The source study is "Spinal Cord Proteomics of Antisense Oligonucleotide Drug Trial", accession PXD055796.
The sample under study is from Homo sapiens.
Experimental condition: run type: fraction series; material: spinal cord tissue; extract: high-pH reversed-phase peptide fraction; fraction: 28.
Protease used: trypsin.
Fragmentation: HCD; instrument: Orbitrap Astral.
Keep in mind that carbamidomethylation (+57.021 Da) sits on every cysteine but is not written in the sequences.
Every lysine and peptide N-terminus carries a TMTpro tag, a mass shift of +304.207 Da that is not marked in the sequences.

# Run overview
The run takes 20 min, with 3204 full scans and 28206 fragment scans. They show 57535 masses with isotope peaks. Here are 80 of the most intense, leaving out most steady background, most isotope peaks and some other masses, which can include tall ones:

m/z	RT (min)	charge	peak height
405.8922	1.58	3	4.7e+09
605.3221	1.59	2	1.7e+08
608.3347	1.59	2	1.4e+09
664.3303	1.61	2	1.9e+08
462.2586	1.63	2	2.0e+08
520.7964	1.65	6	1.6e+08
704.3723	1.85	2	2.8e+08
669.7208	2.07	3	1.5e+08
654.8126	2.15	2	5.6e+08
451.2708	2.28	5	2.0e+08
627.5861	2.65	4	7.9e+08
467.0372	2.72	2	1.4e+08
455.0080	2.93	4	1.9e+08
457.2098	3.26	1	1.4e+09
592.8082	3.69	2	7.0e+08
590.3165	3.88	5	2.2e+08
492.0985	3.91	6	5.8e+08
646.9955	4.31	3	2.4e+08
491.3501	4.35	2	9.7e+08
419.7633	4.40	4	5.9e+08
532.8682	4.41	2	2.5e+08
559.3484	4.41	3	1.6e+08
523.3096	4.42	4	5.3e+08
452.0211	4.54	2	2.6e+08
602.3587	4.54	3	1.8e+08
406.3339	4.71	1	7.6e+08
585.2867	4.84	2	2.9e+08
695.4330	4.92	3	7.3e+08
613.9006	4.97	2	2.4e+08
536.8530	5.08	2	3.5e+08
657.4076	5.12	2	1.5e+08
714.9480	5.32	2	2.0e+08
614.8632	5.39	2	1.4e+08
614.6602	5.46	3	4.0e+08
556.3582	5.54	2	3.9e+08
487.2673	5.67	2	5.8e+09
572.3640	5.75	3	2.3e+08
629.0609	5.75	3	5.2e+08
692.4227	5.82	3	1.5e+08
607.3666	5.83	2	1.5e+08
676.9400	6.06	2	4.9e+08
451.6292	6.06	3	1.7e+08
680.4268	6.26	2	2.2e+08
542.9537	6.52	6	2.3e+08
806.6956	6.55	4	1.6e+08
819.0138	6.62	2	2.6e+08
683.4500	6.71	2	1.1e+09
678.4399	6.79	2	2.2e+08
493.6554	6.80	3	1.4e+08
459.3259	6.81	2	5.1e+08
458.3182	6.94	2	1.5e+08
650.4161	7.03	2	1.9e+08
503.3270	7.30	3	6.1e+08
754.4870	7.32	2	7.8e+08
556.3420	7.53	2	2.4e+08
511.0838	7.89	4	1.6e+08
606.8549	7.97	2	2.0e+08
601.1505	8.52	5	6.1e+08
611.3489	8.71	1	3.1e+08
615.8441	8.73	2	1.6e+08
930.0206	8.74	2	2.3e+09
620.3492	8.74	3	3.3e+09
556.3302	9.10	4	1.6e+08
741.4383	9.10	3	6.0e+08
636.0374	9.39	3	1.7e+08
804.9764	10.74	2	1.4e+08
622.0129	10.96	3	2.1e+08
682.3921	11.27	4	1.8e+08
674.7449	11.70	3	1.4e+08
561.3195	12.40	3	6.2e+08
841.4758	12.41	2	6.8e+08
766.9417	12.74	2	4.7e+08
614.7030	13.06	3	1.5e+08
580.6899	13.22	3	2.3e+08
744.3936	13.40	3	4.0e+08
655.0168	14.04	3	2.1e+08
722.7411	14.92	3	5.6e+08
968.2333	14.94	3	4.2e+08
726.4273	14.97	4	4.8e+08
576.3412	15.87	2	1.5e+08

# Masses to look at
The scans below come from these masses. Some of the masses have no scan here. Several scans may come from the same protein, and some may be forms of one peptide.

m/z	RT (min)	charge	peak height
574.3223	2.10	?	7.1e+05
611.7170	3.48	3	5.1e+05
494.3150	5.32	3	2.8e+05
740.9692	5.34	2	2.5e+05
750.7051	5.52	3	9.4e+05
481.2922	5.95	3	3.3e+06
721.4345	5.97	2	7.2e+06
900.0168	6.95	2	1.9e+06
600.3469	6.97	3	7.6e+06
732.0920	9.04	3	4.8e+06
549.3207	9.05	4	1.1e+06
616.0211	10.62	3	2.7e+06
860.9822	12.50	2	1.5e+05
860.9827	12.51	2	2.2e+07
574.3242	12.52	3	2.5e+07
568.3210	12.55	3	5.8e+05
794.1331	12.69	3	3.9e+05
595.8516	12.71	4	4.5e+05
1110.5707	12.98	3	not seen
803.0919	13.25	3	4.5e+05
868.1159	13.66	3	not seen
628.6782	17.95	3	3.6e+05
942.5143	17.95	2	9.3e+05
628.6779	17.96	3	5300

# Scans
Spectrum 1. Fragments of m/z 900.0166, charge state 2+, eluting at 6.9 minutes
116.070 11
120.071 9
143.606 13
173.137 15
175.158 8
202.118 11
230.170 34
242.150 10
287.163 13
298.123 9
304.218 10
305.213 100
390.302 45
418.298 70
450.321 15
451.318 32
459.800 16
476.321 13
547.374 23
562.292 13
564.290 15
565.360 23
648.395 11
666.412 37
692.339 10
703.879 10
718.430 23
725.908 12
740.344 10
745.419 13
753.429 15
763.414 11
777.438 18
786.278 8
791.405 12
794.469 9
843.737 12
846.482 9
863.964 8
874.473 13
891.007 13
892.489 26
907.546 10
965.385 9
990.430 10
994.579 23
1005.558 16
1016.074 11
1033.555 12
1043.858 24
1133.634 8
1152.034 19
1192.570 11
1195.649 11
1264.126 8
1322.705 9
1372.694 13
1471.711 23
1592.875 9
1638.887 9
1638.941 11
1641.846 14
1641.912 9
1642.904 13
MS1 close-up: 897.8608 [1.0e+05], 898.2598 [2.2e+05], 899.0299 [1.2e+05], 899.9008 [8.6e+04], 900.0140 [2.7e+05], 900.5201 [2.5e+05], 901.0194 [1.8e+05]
Best match: IWNSSLQTNK (prob. 0.99)
From: Carnitine O-acetyltransferase (CRAT, P43155)
Peak labels: 305.213 -> cleaved tag | 390.302 -> a1 | 418.298 -> b1 | 451.318 -> y1 | 565.360 -> y2 | 648.395 -> y3-18 | 666.412 -> y3 | 718.430 -> b3 | 777.438 -> y4-17 | 794.469 -> y4 | 874.473 -> b5-18 | 891.007 -> prec-18^2 | 892.489 -> b5 | 907.546 -> y5 | 994.579 -> y6 | 1005.558 -> b6 | 1133.634 -> b7 | 1195.649 -> y8

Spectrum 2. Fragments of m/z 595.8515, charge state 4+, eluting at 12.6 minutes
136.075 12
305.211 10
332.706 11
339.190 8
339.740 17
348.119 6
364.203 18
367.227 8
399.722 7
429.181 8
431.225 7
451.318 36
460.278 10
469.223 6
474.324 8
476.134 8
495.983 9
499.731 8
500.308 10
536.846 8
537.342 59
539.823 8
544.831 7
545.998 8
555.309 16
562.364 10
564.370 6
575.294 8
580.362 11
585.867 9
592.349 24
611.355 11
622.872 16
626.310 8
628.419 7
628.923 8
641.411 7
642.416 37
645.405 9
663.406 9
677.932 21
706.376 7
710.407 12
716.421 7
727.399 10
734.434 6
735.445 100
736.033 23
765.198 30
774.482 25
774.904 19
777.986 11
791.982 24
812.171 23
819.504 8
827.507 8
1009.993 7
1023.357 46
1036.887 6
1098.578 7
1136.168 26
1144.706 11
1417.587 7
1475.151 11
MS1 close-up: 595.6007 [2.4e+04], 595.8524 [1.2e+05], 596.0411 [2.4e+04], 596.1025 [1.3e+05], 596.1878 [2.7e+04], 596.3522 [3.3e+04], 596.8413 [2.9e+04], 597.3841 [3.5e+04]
Best match: RPVVLFGPIADIAM[Oxidation]EK (prob. 0.99)
From: Tight junction protein 2 (TJP2, Q9UDY2)
Peak labels: 364.203 -> y3^2 | 399.722 -> y4^2 | 451.318 -> y1 | 537.342 -> b7^2 | 580.362 -> y2 | 585.867 -> b8^2 | 642.416 -> b9^2 | 677.932 -> b10^2 | 727.399 -> y3 | 734.434 -> y4-64 | 735.445 -> b11^2 | 791.982 -> b12^2 | 827.507 -> b13^2

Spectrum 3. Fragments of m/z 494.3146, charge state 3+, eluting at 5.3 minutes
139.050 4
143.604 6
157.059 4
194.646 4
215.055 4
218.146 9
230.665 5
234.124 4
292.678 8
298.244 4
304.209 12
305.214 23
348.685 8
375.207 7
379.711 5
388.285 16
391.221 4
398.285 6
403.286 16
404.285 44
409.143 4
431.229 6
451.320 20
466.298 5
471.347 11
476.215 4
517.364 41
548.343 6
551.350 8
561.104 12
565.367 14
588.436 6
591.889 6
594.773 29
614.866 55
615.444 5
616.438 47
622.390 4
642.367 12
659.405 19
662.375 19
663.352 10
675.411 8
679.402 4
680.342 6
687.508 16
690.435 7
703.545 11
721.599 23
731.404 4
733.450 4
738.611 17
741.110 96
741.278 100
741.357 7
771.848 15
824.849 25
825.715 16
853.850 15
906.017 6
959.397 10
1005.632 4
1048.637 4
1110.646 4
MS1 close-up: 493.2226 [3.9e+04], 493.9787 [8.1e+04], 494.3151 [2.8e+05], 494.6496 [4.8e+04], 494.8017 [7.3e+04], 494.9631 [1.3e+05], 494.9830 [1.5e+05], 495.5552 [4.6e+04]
Best match: VLVVSNNK (prob. 0.98)
From: Leucine-rich repeat and calponin homology domain-containing protein 2 (LRCH2, Q5VUJ6)
Peak labels: 305.214 -> cleaved tag | 375.207 -> y4-17^2 | 404.285 -> b1 | 451.320 -> y1 | 517.364 -> b2 | 548.343 -> y2-17 | 565.367 -> y2 | 588.436 -> a3 | 616.438 -> b3 | 662.375 -> y3-17 | 679.402 -> y3

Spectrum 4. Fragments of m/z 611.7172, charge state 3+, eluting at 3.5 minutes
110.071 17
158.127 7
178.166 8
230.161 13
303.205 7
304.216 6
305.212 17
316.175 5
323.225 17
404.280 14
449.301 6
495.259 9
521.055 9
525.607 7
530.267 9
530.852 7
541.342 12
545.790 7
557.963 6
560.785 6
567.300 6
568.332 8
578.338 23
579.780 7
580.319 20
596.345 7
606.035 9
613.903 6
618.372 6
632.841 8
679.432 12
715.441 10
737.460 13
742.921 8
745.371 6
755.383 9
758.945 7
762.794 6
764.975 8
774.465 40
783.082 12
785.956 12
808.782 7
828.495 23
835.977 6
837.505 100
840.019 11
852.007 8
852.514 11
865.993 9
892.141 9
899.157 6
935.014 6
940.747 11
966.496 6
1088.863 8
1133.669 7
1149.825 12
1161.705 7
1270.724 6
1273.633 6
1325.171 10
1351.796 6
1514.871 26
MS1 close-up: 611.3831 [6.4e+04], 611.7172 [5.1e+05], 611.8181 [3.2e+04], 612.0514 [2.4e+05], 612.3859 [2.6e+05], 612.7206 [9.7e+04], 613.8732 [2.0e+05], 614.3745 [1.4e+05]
Best match: no confident match

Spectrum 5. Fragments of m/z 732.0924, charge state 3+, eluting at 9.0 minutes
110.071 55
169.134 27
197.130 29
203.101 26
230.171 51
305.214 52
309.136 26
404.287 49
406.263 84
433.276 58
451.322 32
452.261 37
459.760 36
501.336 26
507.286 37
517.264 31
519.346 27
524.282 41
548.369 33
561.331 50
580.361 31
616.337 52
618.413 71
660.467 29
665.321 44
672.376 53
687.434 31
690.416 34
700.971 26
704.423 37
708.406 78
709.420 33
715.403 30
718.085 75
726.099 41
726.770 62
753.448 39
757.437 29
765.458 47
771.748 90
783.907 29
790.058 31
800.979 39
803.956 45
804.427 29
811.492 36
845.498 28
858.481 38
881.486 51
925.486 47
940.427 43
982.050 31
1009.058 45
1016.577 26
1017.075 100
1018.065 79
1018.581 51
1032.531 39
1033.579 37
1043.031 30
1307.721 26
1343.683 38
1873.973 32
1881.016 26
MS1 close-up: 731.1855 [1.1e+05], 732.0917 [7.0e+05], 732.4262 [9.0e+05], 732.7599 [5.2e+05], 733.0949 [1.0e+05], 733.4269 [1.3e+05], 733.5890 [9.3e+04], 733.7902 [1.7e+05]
Best match: QQWRPVLMAVTEK (prob. 0.90)
From: Beta-2-syntrophin (SNTB2, Q13425)
Peak labels: 305.214 -> cleaved tag | 433.276 -> b1 | 451.322 -> y1 | 452.261 -> b4^2 | 561.331 -> b2 | 580.361 -> y2 | 672.376 -> b8^2 | 726.099 -> prec-18^3 | 757.437 -> b10^2

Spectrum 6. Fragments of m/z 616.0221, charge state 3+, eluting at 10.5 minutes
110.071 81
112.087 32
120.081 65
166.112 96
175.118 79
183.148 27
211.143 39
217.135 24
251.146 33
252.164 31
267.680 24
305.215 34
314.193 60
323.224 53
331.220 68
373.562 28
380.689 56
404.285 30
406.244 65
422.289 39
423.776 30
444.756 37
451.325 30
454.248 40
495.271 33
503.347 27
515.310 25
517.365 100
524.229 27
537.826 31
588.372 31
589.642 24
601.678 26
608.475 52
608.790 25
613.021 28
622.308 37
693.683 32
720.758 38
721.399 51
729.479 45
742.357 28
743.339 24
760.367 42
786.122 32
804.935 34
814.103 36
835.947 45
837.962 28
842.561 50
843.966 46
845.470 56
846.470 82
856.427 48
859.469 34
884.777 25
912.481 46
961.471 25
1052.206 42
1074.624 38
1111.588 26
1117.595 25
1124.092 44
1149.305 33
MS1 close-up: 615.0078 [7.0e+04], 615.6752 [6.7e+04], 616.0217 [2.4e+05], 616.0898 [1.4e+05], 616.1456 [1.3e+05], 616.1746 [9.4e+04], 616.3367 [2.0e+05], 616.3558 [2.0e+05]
Best match: TPLLLMLGQEDRR (prob. 0.90)
From: Acylamino-acid-releasing enzyme (APEH, P13798)
Peak labels: 112.087 -> immonium R-17 | 166.112 -> y2^2 | 175.118 -> y1 | 305.215 -> cleaved tag | 314.193 -> y2-17 | 331.220 -> y2 | 380.689 -> y6^2 | 729.479 -> b4 | 742.357 -> y6-18 | 743.339 -> y6-17 | 760.367 -> y6 | 842.561 -> b5 | 856.427 -> y7-17

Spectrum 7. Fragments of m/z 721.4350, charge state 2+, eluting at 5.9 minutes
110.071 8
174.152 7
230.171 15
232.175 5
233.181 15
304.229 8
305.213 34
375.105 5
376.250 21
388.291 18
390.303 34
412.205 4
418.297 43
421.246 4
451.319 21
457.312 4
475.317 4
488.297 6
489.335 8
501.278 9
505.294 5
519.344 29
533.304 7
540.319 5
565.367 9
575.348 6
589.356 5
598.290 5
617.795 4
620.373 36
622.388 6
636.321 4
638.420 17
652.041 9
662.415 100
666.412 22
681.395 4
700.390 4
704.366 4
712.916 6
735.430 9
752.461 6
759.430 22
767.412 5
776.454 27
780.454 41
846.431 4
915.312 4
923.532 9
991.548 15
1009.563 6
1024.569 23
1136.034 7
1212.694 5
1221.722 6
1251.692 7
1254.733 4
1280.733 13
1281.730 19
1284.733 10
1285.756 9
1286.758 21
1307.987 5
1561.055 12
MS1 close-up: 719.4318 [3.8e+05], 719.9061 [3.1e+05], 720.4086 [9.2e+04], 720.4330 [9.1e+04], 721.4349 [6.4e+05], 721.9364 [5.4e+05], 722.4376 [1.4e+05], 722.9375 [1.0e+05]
Best match: LTFNPNK (prob. 0.99)
From: Mitogen-activated protein kinase 3 (MAPK3, P27361)
Peak labels: 305.213 -> cleaved tag | 390.303 -> a1 | 418.297 -> b1 | 451.319 -> y1 | 519.344 -> b2 | 638.420 -> a3 | 662.415 -> y3 | 666.412 -> b3 | 712.916 -> prec-17^2 | 752.461 -> a4 | 759.430 -> y4-17 | 776.454 -> y4 | 780.454 -> b4 | 923.532 -> y5 | 991.548 -> b6 | 1024.569 -> y6

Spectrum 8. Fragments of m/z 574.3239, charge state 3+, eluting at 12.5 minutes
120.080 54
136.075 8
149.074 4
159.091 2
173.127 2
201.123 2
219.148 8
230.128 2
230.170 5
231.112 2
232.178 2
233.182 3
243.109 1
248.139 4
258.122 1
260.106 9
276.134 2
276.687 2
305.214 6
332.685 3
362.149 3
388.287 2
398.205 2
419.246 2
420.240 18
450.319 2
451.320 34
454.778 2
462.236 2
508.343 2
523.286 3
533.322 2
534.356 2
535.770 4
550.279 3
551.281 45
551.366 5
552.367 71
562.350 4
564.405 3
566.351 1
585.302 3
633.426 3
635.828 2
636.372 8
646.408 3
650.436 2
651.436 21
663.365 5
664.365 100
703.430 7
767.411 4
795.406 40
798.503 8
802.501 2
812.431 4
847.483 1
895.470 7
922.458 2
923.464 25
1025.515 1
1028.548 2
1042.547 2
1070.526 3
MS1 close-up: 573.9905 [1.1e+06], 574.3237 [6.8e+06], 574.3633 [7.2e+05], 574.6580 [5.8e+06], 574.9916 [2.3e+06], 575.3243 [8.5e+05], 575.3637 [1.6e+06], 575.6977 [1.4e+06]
Best match: DMLMQFVTK (prob. 0.99)
From: Dynamin-1 (DNM1, Q05193)
Peak labels: 120.080 -> immonium F | 173.127 -> int(VT-28) | 201.123 -> int(VT) | 248.139 -> int(QF-28) | 260.106 -> int(MQ) | 276.134 -> int(QF) | 276.687 -> y2^2 | 305.214 -> cleaved tag | 420.240 -> b1 | 451.320 -> y1 | 454.778 -> y5-18^2 | 523.286 -> a2 | 534.356 -> y2-18 | 551.281 -> b2 | 552.367 -> y2 | 633.426 -> y3-18 | 636.372 -> a3 | 651.436 -> y3 | 664.365 -> b3 | 767.411 -> a4 | 795.406 -> b4 | 798.503 -> y4 | 895.470 -> a5 | 923.464 -> b5 | 1070.526 -> b6

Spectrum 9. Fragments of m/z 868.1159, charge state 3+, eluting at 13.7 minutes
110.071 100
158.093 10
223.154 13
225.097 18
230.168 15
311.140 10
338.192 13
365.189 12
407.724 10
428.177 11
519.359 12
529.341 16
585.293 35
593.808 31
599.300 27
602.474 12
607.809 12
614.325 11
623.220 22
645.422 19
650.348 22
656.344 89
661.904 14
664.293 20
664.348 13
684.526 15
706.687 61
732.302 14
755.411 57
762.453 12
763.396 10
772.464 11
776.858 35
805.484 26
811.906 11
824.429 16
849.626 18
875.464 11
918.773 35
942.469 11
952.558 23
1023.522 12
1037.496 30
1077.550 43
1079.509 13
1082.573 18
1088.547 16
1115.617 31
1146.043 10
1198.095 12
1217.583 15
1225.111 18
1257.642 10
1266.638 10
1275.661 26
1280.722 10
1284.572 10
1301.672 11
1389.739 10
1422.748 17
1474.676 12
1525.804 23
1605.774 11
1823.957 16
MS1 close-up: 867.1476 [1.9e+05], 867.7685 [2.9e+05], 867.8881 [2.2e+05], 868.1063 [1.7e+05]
Best match: SQQLSNDHICYFLYQILR (prob. 0.90)
From: Mitogen-activated protein kinase 3 (MAPK3, P27361)
Peak labels: 110.071 -> immonium H | 158.093 -> y1-17 | 338.192 -> y5-17^2 | 529.341 -> y4 | 599.300 -> b8-17^2 | 607.809 -> b8^2 | 664.348 -> b9^2 | 763.396 -> y11^2 | 805.484 -> y6 | 811.906 -> y12-18^2 | 952.558 -> y7 | 1037.496 -> b14^2 | 1077.550 -> b7 | 1115.617 -> y8 | 1275.661 -> y9 | 1301.672 -> prec^2 | 1525.804 -> y11

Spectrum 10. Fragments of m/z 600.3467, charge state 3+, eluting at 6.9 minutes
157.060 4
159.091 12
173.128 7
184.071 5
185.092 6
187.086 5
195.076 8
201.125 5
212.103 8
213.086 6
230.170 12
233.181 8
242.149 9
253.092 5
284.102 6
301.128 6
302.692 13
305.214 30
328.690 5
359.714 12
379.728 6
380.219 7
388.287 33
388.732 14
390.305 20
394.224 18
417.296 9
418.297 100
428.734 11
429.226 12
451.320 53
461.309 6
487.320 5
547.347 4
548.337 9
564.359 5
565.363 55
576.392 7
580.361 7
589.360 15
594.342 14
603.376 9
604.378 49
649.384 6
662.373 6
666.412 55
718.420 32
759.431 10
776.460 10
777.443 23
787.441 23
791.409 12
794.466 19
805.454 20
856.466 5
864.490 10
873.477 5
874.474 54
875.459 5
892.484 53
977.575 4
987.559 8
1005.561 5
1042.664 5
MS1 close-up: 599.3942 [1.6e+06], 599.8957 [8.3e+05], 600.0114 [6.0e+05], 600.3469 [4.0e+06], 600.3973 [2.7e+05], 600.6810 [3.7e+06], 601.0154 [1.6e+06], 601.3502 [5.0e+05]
The same neutral mass as scan 1, at another charge and at about the same time. Shared peaks include that scan's b1, b3, b5, b6, y1, y2, y3 and y4.
Best match: IWNSSLQTNK (prob. 0.99)
From: Carnitine O-acetyltransferase (CRAT, P43155)
Peak labels: 159.091 -> immonium W | 173.128 -> int(SL-28) | 201.125 -> int(SL) | 242.149 -> int(LQ) | 301.128 -> int(WN) | 305.214 -> cleaved tag | 388.732 -> y4-18^2 | 390.305 -> a1 | 418.297 -> b1 | 451.320 -> y1 | 548.337 -> y2-17 | 565.363 -> y2 | 594.342 -> prec-18^3 | 604.378 -> b2 | 649.384 -> y3-17 | 666.412 -> y3 | 718.420 -> b3 | 776.460 -> y4-18 | 777.443 -> y4-17 | 787.441 -> b4-18 | 794.466 -> y4 | 805.454 -> b4 | 864.490 -> a5 | 874.474 -> b5-18 | 875.459 -> b5-17 | 892.484 -> b5 | 977.575 -> a6 | 987.559 -> b6-18 | 1005.561 -> b6

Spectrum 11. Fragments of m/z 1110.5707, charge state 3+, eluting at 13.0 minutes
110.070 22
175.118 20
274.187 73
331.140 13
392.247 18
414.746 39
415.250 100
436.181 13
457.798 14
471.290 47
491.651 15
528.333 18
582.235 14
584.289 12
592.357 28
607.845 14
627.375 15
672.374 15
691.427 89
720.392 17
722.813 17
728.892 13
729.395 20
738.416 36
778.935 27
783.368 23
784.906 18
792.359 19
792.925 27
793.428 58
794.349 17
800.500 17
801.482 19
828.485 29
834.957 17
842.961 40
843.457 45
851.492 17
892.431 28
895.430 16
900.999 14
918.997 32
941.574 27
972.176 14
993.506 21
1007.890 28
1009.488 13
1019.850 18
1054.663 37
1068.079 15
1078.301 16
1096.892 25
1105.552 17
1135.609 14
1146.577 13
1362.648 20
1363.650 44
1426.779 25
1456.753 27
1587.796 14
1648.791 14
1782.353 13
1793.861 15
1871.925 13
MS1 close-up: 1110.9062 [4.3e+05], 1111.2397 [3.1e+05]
Best match: SSLVHLLCQNQVLGNPSWTVGCSVDVR (prob. 0.99)
From: Rab-like protein 3 (RABL3, Q5HYI8)
Peak labels: 110.070 -> immonium H | 175.118 -> y1 | 274.187 -> y2 | 392.247 -> b1 | 414.746 -> b5^2 | 471.290 -> b6^2 | 592.357 -> b3 | 607.845 -> b8^2 | 691.427 -> b4 | 720.392 -> b10-17^2 | 728.892 -> b10^2 | 729.395 -> b10^2 iso1 | 792.359 -> y7 | 792.925 -> b11^2 | 828.485 -> b5 | 918.997 -> b14-17^2 | 941.574 -> b6 | 1054.663 -> b7 | 1068.079 -> b17-17^2 | 1362.648 -> y12

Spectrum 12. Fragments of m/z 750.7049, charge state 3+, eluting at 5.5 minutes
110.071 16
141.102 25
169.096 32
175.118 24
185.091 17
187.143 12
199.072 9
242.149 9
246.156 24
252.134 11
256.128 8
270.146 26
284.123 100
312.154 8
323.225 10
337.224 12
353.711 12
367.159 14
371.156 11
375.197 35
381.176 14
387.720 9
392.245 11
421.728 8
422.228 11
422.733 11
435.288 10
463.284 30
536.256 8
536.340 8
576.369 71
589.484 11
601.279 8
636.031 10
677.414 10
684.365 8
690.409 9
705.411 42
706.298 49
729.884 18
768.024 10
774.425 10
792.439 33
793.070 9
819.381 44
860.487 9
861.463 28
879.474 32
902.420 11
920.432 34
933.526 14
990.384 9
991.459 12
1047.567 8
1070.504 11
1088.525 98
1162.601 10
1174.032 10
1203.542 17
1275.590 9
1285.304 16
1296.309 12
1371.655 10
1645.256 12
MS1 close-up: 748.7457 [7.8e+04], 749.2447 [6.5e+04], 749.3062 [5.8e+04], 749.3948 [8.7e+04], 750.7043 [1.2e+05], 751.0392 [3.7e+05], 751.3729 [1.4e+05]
Best match: SALESSPADPATLSEDEAR (prob. 0.99)
From: Calcitonin gene-related peptide 1 (CALCA, P06881)
Peak labels: 141.102 -> int(PA-28) | 169.096 -> int(PA) | 175.118 -> y1 | 185.091 -> int(SP) | 246.156 -> y2 | 252.134 -> int(PAT-18) | 256.128 -> int(SPA) | 270.146 -> int(PAT) | 284.123 -> int(PAD) | 371.156 -> int(SPAD) | 375.197 -> y3 | 381.176 -> int(PADP) | 392.245 -> b1 | 435.288 -> a2 | 463.284 -> b2 | 536.256 -> y10-17^2 | 576.369 -> b3 | 677.414 -> a4 | 705.411 -> b4 | 706.298 -> y6 | 774.425 -> b5-18 | 792.439 -> b5 | 819.381 -> y7 | 861.463 -> b6-18 | 879.474 -> b6 | 902.420 -> y8-18 | 920.432 -> y8 | 991.459 -> y9 | 1047.567 -> b8 | 1070.504 -> y10-18 | 1088.525 -> y10 | 1162.601 -> b9 | 1203.542 -> y11 | 1371.655 -> y13

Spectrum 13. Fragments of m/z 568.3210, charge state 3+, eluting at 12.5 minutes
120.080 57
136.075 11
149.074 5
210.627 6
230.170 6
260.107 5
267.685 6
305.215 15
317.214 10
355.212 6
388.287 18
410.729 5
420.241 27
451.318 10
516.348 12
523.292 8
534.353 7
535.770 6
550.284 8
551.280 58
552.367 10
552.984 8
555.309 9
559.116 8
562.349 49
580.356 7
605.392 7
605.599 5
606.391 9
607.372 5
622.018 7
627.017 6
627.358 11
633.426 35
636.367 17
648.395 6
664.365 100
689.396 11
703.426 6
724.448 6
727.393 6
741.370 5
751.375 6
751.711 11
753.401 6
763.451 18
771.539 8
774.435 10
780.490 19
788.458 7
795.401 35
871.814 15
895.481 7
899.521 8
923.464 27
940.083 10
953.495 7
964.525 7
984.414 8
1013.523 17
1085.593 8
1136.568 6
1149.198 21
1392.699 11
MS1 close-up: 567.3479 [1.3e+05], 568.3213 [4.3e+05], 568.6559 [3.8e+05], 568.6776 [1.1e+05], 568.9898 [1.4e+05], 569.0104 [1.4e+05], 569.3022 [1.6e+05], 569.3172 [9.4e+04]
Relative to scan 8, the neutral mass is about 18.01 Da lighter. Shared peaks include scan 8's b1, b2, b3, b4, b5 and y1. Moved by the same mass, divided by the ion's charge: scan 8's y2 to 534.353, y2^2 to 267.685, y3 to 633.426, y4 to 780.490.
Best match: DMLMQFVT[Dehydrated]K (prob. 0.85)
From: Dynamin-1 (DNM1, Q05193)
Peak labels: 120.080 -> immonium F | 260.107 -> int(MQ) | 267.685 -> y2^2 | 305.215 -> cleaved tag | 317.214 -> y3^2 | 420.241 -> b1 | 451.318 -> y1 | 516.348 -> y2-18 | 523.292 -> a2 | 534.353 -> y2 | 551.280 -> b2 | 633.426 -> y3 | 636.367 -> a3 | 664.365 -> b3 | 780.490 -> y4 | 795.401 -> b4 | 923.464 -> b5

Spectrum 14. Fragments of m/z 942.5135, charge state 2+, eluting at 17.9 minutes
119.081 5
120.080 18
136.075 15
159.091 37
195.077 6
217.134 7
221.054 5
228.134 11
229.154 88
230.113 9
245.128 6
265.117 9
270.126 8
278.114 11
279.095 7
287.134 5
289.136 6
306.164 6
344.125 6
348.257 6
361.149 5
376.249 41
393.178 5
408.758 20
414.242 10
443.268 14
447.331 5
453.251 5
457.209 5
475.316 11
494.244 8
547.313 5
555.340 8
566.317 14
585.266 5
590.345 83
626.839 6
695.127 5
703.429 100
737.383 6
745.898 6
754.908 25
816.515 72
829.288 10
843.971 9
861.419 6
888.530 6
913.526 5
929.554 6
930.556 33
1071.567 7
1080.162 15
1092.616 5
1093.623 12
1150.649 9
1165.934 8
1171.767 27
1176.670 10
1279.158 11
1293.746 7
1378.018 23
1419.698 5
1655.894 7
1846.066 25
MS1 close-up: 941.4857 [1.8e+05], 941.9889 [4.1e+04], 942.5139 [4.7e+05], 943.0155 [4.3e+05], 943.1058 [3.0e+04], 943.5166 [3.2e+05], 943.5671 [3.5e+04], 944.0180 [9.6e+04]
Best match: AVDLLNYTQWFPI (prob. 0.99)
From: Tight junction protein 2 (TJP2, Q9UDY2)
Peak labels: 120.080 -> immonium F | 136.075 -> immonium Y | 159.091 -> immonium W | 217.134 -> int(FP-28) | 228.134 -> int(LN) | 229.154 -> y2 | 230.113 -> int(TQ) | 245.128 -> int(FP) | 265.117 -> int(YT) | 278.114 -> int(NY) | 348.257 -> a1 | 376.249 -> b1 | 393.178 -> int(YTQ) | 447.331 -> a2 | 475.316 -> b2 | 590.345 -> b3 | 703.429 -> b4 | 816.515 -> b5 | 913.526 -> b6-17 | 930.556 -> b6 | 1093.623 -> b7 | 1176.670 -> b8-18 | 1655.894 -> b11

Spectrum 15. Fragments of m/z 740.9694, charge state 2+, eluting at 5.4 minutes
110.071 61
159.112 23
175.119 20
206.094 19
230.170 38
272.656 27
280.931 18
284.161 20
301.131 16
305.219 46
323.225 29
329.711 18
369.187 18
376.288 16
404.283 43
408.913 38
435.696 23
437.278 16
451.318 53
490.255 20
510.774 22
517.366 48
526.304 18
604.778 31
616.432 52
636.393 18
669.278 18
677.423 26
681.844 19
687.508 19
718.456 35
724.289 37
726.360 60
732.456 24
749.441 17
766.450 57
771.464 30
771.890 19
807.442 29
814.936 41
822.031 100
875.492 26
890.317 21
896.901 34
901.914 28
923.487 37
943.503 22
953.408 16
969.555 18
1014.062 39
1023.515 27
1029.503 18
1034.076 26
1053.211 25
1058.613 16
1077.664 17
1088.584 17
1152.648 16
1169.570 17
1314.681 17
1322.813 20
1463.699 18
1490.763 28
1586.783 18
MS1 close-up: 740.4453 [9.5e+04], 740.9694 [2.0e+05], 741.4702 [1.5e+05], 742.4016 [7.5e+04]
Same neutral mass as scan 3, at another charge and at about the same time. The peaks in common include that scan's b1, b2, b3 and y1.
Best match: VLVVSNNK (prob. 0.90)
From: Leucine-rich repeat and calponin homology domain-containing protein 2 (LRCH2, Q5VUJ6)
Peak labels: 376.288 -> a1 | 404.283 -> b1 | 451.318 -> y1 | 517.366 -> b2 | 616.432 -> b3 | 732.456 -> prec-17^2 | 766.450 -> y4 | 1077.664 -> y7

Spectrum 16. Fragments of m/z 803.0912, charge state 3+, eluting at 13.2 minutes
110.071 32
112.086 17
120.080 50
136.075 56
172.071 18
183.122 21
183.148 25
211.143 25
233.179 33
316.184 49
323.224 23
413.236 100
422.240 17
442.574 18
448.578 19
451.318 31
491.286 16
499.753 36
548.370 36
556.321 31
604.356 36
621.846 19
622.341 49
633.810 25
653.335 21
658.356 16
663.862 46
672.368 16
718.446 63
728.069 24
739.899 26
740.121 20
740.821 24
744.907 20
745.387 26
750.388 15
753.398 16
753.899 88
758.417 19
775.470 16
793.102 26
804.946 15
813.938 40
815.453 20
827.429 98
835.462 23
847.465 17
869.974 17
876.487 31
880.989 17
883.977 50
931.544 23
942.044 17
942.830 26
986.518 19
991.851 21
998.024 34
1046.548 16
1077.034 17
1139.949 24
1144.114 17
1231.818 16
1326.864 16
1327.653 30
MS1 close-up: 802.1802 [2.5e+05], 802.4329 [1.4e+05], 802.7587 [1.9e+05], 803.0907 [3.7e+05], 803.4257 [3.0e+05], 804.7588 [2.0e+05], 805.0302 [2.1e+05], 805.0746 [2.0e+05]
Best match: GKGEMMTYFLNGGPPLS (prob. 0.99)
From: Adenylate cyclase type 5 (ADCY5, O95622)
Peak labels: 120.080 -> immonium F | 136.075 -> immonium Y | 316.184 -> y3 | 413.236 -> y4 | 556.321 -> b5^2 | 621.846 -> b6^2 | 663.862 -> b7-17^2 | 672.368 -> b7^2 | 744.907 -> b8-18^2 | 745.387 -> b8-17^2 | 753.899 -> b8^2 | 827.429 -> b9^2 | 883.977 -> b10^2 | 998.024 -> b13^2 | 1046.548 -> b14^2

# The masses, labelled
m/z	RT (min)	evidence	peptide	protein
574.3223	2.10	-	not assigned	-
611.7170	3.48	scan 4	not assigned	-
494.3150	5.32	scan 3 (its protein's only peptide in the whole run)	VLVVSNNK	LRCH2 (rests on one peptide)
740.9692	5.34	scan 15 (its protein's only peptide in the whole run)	VLVVSNNK	LRCH2 (rests on one peptide)
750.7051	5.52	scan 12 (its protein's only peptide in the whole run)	SALESSPADPATLSEDEAR	CALCA (rests on one peptide)
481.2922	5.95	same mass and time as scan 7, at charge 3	LTFNPNK	MAPK3
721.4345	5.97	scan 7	LTFNPNK	MAPK3
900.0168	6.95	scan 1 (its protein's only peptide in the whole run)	IWNSSLQTNK	CRAT (rests on one peptide)
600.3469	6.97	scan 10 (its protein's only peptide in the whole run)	IWNSSLQTNK	CRAT (rests on one peptide)
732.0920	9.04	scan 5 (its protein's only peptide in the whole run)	QQWRPVLMAVTEK	SNTB2 (rests on one peptide)
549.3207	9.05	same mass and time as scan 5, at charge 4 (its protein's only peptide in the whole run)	QQWRPVLMAVTEK	SNTB2 (rests on one peptide)
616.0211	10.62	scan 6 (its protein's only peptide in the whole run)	TPLLLMLGQEDRR	APEH (rests on one peptide)
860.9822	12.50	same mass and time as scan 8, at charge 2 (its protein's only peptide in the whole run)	DMLMQFVTK	DNM1 (rests on one peptide)
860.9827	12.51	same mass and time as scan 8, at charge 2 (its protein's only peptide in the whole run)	DMLMQFVTK	DNM1 (rests on one peptide)
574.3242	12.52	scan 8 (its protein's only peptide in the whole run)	DMLMQFVTK	DNM1 (rests on one peptide)
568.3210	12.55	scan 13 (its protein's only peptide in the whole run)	DMLMQFVT[Dehydrated]K	DNM1 (rests on one peptide)
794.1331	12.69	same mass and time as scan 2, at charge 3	RPVVLFGPIADIAM[Oxidation]EK	TJP2
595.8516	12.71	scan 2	RPVVLFGPIADIAM[Oxidation]EK	TJP2
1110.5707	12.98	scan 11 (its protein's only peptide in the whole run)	SSLVHLLCQNQVLGNPSWTVGCSVDVR	RABL3 (rests on one peptide)
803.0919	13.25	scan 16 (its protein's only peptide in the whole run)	GKGEMMTYFLNGGPPLS	ADCY5 (rests on one peptide)
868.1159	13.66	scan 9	SQQLSNDHICYFLYQILR	MAPK3
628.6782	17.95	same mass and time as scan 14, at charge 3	AVDLLNYTQWFPI	TJP2
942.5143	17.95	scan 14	AVDLLNYTQWFPI	TJP2
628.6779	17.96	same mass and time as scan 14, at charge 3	AVDLLNYTQWFPI	TJP2

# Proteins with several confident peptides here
- Scans 2 and 14: 2 peptides of Tight junction protein 2 (TJP2, Q9UDY2). These scans cover residues 731-746 and 797-809 of its 1190 residues.
- Scans 7 and 9: 2 peptides of Mitogen-activated protein kinase 3 (MAPK3, P27361). These scans cover residues 135-152 and 311-317 of its 379 residues.